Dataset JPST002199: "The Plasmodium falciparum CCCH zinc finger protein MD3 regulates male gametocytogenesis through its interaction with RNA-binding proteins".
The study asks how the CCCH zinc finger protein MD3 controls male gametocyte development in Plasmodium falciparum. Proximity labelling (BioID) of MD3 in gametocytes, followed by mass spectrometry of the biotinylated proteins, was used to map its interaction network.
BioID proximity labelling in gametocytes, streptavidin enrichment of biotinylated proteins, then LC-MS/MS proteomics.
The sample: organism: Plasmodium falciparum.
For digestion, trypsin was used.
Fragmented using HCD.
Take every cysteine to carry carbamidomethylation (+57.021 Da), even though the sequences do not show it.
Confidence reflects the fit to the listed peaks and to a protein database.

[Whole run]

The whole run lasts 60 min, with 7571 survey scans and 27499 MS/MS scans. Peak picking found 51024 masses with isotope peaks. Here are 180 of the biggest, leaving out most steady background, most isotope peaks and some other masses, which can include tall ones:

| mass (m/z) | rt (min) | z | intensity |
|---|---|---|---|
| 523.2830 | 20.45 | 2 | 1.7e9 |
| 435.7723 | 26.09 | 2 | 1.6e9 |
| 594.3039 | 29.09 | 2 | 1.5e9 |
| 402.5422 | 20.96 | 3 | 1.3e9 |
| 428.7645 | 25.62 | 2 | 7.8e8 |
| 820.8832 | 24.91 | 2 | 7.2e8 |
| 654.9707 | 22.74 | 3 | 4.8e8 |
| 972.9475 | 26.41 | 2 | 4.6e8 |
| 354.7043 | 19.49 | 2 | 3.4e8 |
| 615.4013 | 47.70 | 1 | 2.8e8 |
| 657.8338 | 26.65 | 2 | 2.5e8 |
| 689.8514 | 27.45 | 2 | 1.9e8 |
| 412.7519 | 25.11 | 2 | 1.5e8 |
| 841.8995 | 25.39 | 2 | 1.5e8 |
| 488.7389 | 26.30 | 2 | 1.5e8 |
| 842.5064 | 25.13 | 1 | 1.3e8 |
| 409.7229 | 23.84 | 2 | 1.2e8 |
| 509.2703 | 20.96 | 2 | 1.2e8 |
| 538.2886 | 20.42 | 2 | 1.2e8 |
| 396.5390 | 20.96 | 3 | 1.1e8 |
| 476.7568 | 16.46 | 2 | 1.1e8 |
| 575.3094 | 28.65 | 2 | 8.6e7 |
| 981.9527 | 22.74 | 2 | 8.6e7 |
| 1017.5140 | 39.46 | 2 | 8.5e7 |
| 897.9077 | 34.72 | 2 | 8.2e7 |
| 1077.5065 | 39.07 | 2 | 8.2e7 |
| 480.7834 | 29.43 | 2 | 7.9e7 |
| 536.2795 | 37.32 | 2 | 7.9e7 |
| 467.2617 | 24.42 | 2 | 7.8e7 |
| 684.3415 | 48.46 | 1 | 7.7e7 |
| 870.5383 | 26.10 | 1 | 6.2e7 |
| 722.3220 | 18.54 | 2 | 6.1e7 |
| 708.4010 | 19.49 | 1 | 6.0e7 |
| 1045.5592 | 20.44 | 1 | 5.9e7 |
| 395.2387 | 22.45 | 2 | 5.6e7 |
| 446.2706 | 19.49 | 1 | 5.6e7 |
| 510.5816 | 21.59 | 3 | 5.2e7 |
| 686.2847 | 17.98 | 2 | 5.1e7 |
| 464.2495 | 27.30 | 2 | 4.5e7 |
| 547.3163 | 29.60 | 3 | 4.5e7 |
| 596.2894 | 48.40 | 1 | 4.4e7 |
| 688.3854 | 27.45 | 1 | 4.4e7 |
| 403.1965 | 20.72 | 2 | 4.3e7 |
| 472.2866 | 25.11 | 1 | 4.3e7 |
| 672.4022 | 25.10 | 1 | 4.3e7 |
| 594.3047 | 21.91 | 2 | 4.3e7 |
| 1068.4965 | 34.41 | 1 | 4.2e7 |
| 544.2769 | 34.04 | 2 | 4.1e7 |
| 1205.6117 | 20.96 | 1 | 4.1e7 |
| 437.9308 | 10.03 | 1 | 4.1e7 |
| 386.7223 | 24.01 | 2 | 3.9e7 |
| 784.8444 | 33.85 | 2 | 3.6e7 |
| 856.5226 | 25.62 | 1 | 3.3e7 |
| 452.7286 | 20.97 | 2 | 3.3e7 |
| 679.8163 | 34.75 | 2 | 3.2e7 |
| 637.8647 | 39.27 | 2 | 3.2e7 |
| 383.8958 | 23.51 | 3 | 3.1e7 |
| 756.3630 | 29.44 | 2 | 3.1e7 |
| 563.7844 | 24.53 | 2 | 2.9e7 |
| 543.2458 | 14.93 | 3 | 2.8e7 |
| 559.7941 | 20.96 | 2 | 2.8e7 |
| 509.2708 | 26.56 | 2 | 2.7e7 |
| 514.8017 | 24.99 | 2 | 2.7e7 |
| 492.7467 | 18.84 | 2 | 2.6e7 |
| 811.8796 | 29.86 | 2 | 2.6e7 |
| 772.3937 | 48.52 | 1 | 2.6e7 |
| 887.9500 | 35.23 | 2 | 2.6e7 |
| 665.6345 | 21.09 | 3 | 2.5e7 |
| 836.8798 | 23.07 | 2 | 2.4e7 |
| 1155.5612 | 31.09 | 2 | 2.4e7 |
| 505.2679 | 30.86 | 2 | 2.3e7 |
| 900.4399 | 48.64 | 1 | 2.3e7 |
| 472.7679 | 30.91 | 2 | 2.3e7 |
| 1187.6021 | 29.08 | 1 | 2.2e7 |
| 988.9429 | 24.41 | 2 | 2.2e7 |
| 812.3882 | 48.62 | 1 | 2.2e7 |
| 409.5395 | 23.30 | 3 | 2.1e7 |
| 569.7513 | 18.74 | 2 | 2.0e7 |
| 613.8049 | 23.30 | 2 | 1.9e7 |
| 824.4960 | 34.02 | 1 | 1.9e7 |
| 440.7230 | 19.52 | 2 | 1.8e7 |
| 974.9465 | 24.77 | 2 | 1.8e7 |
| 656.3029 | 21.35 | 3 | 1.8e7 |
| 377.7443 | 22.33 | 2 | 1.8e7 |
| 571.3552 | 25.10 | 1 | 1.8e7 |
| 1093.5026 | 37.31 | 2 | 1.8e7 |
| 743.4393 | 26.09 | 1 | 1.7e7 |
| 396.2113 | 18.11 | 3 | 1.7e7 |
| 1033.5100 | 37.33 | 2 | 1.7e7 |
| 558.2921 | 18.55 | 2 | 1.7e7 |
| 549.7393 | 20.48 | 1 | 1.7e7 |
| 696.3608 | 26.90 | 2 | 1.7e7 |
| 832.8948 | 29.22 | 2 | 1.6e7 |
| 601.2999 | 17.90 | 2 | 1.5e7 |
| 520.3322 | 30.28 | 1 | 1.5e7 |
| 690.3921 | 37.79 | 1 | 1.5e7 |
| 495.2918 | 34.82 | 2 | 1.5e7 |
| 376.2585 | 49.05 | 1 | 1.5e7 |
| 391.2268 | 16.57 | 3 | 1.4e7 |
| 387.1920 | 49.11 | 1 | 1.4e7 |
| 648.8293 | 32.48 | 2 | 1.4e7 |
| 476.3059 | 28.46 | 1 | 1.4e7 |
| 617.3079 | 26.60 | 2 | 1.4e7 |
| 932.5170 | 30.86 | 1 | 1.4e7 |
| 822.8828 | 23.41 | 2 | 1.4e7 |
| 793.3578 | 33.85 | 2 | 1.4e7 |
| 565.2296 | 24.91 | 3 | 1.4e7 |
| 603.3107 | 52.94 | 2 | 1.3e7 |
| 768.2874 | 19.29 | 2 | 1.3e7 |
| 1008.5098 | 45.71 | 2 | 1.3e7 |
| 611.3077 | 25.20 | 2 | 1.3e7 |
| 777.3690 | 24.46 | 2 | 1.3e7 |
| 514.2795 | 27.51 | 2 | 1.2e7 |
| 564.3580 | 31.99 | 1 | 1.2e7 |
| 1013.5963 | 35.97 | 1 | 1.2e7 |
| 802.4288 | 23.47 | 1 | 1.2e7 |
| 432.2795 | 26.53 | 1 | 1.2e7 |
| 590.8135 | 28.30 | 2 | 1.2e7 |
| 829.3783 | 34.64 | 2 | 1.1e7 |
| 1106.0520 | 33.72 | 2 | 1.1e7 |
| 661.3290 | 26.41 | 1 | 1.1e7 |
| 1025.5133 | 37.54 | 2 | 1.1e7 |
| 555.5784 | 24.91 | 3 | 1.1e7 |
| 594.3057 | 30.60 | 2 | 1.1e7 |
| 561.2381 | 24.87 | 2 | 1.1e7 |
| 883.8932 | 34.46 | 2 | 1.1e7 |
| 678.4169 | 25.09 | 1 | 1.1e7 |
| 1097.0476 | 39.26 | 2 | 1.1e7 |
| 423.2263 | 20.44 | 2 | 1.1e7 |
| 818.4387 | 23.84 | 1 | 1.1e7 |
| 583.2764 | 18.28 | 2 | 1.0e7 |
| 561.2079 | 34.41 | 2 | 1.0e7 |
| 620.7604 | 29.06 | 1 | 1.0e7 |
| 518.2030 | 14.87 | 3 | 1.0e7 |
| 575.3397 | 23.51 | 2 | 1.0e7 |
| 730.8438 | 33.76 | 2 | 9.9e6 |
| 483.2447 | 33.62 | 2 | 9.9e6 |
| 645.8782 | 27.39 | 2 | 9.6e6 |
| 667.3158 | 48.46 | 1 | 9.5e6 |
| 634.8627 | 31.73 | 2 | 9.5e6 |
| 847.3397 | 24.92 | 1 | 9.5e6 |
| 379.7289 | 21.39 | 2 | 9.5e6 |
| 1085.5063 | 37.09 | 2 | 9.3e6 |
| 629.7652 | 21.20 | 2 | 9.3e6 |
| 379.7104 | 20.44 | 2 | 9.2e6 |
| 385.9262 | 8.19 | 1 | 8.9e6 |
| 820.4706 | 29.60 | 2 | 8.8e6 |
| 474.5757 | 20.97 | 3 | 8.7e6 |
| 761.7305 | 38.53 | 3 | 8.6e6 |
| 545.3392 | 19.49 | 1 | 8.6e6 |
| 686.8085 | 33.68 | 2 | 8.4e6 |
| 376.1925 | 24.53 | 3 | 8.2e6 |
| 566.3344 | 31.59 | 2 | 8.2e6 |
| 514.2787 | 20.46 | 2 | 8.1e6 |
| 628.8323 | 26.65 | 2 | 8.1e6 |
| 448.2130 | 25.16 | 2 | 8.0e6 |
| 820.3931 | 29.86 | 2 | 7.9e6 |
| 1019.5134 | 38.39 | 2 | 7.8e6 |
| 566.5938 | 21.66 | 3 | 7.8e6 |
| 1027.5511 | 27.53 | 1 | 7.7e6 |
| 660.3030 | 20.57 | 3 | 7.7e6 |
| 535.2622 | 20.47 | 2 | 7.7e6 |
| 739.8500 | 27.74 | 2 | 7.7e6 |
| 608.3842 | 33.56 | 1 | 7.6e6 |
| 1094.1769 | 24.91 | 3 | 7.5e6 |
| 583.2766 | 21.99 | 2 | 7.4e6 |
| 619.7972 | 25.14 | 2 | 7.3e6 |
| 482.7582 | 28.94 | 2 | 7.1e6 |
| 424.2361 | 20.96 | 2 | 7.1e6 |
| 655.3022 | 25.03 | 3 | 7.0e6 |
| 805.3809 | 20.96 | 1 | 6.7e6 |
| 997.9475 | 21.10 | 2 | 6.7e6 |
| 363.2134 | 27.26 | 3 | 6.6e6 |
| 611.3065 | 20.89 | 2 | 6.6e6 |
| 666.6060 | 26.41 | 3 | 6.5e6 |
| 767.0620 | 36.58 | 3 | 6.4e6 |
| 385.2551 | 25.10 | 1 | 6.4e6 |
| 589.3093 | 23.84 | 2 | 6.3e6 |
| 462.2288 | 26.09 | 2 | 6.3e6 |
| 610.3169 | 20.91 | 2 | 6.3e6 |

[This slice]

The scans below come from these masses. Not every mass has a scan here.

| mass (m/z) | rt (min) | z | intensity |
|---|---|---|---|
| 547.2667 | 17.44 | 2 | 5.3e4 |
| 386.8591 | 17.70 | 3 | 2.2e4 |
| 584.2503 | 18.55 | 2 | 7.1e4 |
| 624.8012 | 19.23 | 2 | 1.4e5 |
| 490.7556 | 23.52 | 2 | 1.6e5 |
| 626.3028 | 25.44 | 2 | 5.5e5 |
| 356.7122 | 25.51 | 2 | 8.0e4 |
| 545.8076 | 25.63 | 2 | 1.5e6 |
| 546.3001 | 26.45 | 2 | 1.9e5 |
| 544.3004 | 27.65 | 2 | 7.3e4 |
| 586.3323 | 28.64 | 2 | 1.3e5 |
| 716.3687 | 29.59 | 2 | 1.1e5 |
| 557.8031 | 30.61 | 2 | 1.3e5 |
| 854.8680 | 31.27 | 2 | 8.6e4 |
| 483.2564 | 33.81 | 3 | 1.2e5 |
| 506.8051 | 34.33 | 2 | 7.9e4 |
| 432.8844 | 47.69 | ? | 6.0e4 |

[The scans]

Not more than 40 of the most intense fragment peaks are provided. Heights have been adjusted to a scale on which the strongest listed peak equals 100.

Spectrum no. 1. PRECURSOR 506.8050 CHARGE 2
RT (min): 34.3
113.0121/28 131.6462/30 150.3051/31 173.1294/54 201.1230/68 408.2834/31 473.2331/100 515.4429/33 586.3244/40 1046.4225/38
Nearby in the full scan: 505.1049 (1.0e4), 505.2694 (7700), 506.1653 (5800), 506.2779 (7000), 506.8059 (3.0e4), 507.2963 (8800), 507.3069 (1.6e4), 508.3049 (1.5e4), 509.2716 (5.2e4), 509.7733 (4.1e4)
Assignments: {"173.1294": "a2", "201.1230": "b2", "473.2331": "y4", "586.3244": "y5"}
Assignment: SLLLIPNDK (confidence 90%)

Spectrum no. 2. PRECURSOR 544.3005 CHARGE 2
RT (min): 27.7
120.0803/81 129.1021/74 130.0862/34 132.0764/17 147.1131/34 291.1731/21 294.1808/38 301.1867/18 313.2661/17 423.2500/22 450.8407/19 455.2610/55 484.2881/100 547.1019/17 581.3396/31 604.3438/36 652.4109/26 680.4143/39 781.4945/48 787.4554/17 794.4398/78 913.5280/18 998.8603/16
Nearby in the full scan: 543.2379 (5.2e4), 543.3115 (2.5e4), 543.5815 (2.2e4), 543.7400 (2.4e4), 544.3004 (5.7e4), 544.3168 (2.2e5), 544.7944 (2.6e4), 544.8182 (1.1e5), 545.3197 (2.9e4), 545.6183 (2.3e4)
Assignments: -
Assignment: unknown

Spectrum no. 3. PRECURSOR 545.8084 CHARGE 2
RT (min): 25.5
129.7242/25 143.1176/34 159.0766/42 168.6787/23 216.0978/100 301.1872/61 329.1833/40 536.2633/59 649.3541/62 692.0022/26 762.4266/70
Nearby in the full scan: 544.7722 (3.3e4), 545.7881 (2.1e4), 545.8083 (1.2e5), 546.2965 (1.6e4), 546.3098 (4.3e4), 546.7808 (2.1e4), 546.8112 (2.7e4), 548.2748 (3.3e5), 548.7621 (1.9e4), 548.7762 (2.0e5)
Assignments: {"159.0766": "b2", "216.0978": "b3", "301.1872": "a4", "329.1833": "b4", "536.2633": "y5", "649.3541": "y6", "762.4266": "y7"}
Assignment: TGGILLSTNSK (confidence 99%)

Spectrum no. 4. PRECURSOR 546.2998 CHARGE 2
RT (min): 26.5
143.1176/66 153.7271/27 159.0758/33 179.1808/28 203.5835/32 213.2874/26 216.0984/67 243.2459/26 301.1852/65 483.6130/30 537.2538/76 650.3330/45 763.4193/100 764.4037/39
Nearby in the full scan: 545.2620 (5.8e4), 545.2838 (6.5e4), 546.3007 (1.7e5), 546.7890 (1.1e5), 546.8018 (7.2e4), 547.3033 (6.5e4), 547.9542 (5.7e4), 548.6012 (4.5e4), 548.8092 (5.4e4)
Relative to scan 3, the neutral mass is about 0.98 Da heavier. Shared peaks include that scan's b2 and b3. Moved by the same mass: that scan's y5 to 537.2538, y6 to 650.3330, y7 to 763.4193.
Assignments: {"159.0758": "b2", "216.0984": "b3", "537.2538": "y5", "650.3330": "y6", "763.4193": "y7"}
Assignment: TGGILLSTN(+0.98)SK (confidence 85%); alternatively other (confidence 15%)

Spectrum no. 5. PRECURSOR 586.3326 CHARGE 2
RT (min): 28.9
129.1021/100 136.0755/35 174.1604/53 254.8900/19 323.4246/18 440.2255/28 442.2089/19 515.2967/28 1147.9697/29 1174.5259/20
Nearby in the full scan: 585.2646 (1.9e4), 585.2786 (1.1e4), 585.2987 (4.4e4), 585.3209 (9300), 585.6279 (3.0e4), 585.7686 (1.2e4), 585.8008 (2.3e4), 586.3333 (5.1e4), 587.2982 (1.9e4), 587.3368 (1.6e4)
Assignments: {"515.2967": "y4"}
Assignment: KTWAAVPKDR (confidence 60%); alternatively other (confidence 40%)

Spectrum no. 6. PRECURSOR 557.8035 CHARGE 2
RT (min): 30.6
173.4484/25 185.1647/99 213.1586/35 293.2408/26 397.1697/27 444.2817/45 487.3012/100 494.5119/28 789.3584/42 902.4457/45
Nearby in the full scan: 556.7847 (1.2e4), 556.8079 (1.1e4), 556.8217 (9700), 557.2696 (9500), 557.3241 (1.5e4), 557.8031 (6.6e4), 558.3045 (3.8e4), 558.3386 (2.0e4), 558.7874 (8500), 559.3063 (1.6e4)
Assignments: {"185.1647": "a2", "213.1586": "b2", "444.2817": "y4", "789.3584": "y7", "902.4457": "y8"}
Assignment: VLIDDDPLSK (confidence 90%)

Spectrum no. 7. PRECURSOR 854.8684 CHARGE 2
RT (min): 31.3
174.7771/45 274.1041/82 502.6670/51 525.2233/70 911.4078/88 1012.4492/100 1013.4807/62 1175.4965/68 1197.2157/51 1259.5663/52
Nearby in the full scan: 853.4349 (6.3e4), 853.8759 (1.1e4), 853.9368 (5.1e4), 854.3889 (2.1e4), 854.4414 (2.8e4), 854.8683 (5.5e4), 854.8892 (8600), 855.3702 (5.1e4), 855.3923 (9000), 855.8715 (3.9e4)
Assignments: {"274.1041": "b3", "525.2233": "y3", "911.4078": "y7", "1012.4492": "y8", "1175.4965": "y9"}
Assignment: GTDIM(+15.99)YTGTLDCW(+3.99)R (confidence 40%); alternatively other (confidence 60%)

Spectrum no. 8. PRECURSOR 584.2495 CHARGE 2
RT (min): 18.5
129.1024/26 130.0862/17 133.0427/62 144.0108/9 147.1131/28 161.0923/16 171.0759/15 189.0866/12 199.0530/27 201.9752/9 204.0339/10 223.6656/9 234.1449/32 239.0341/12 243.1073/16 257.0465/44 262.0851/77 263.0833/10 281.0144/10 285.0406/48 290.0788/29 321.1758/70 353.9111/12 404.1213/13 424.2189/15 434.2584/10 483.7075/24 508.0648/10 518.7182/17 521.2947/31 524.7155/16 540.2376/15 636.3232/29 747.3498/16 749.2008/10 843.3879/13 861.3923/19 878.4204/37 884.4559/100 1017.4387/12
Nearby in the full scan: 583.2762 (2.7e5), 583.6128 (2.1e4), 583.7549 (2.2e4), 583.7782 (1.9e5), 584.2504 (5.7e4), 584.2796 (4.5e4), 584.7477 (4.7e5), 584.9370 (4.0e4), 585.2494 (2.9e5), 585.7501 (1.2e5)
Assignments: {"129.1024": "y1-18", "130.0862": "y1-17", "133.0427": "a1", "147.1131": "y1", "234.1449": "y2", "243.1073": "int. NQ", "262.0851": "a2", "290.0788": "b2", "321.1758": "y3", "404.1213": "b3", "434.2584": "y4", "521.2947": "y5", "636.3232": "y6", "747.3498": "y7-17", "861.3923": "y8-17", "878.4204": "y8"}
Assignment: CENQDSISSK (confidence 99%)

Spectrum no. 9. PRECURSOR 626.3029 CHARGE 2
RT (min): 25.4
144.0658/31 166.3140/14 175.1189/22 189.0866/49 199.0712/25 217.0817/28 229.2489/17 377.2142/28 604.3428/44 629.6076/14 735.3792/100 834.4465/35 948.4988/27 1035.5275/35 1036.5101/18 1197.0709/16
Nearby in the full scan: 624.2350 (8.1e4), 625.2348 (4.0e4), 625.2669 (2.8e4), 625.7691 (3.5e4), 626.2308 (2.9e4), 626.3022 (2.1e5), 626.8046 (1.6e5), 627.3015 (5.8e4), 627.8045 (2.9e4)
Assignments: {"175.1189": "y1", "189.0866": "a2", "199.0712": "b2-18", "217.0817": "b2", "377.2142": "y3", "604.3428": "y5", "735.3792": "y6", "834.4465": "y7", "948.4988": "y8", "1035.5275": "y9"}
Assignment: DTSNVMNITTR (confidence 99%)

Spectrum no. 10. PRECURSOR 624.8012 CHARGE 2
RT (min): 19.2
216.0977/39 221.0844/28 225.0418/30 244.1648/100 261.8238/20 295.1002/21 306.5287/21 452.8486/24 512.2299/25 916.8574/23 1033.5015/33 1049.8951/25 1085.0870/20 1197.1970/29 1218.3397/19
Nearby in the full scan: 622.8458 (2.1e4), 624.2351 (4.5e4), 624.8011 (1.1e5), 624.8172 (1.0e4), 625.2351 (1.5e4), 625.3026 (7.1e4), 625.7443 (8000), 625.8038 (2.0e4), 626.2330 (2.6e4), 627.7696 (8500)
Assignments: {"216.0977": "b2", "244.1648": "y2", "1033.5015": "y9"}
Assignment: SQGNNNYNIPK (confidence 60%); alternatively other (confidence 40%)

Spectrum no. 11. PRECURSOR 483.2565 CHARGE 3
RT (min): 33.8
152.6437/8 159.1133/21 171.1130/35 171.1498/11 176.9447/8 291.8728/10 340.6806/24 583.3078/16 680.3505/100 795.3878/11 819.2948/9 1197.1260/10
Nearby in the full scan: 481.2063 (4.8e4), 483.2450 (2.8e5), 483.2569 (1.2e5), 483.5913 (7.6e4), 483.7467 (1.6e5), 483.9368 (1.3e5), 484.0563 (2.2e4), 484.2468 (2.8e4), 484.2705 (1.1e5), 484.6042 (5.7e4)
Assignments: -
Assignment: not identified

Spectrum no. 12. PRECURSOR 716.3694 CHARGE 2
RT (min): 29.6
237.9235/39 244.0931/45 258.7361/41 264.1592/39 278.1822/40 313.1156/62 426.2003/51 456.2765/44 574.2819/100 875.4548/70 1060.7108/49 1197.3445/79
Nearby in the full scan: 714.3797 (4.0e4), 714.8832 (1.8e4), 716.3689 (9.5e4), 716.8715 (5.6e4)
Assignments: {"244.0931": "b2", "313.1156": "b3-18", "426.2003": "b4-18", "574.2819": "y5", "875.4548": "y8"}
Assignment: NESLISTLPNDTK (confidence 90%)

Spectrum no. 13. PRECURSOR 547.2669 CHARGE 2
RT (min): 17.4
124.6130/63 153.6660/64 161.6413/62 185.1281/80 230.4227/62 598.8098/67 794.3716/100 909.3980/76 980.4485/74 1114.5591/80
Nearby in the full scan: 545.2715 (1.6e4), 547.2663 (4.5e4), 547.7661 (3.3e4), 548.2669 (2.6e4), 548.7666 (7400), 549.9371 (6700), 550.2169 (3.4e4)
Assignments: {"185.1281": "b2", "794.3716": "y7", "909.3980": "y8", "980.4485": "y9"}
Assignment: IADGYEQAAR (confidence 90%)

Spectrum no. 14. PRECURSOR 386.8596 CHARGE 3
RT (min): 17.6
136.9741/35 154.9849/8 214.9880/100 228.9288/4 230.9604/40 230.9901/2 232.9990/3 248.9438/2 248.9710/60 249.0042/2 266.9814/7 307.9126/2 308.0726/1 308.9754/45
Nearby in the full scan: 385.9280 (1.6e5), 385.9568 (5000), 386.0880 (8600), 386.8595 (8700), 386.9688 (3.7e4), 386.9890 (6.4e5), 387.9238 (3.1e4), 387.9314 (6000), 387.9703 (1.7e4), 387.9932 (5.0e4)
Assignments: -
Assignment: not identified

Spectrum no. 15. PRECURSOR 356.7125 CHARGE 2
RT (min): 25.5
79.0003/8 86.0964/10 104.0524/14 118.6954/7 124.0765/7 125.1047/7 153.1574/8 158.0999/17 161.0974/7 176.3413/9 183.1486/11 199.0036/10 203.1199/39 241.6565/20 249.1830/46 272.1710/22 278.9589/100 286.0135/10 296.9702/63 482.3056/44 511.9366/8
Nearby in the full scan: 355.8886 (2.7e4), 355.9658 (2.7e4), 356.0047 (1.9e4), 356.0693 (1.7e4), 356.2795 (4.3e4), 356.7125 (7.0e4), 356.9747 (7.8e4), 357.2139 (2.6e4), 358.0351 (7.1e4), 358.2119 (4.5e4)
Assignments: -
Assignment: no reliable match

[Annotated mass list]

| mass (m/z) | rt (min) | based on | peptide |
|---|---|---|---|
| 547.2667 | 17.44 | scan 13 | IADGYEQAAR |
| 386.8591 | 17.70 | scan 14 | no label |
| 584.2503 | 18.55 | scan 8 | CENQDSISSK |
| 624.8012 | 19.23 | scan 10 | SQGNNNYNIPK (uncertain) |
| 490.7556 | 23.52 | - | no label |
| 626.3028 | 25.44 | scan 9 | DTSNVMNITTR |
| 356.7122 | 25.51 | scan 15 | no label |
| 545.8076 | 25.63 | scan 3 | TGGILLSTNSK |
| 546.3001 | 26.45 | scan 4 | TGGILLSTN(+0.98)SK |
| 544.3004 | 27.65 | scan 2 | no label |
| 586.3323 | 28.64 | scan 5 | KTWAAVPKDR (uncertain) |
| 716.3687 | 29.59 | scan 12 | NESLISTLPNDTK |
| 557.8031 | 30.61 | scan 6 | VLIDDDPLSK |
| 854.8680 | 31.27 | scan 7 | GTDIM(+15.99)YTGTLDCW(+3.99)R (only a guess) |
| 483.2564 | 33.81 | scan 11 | no label |
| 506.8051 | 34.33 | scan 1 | SLLLIPNDK |
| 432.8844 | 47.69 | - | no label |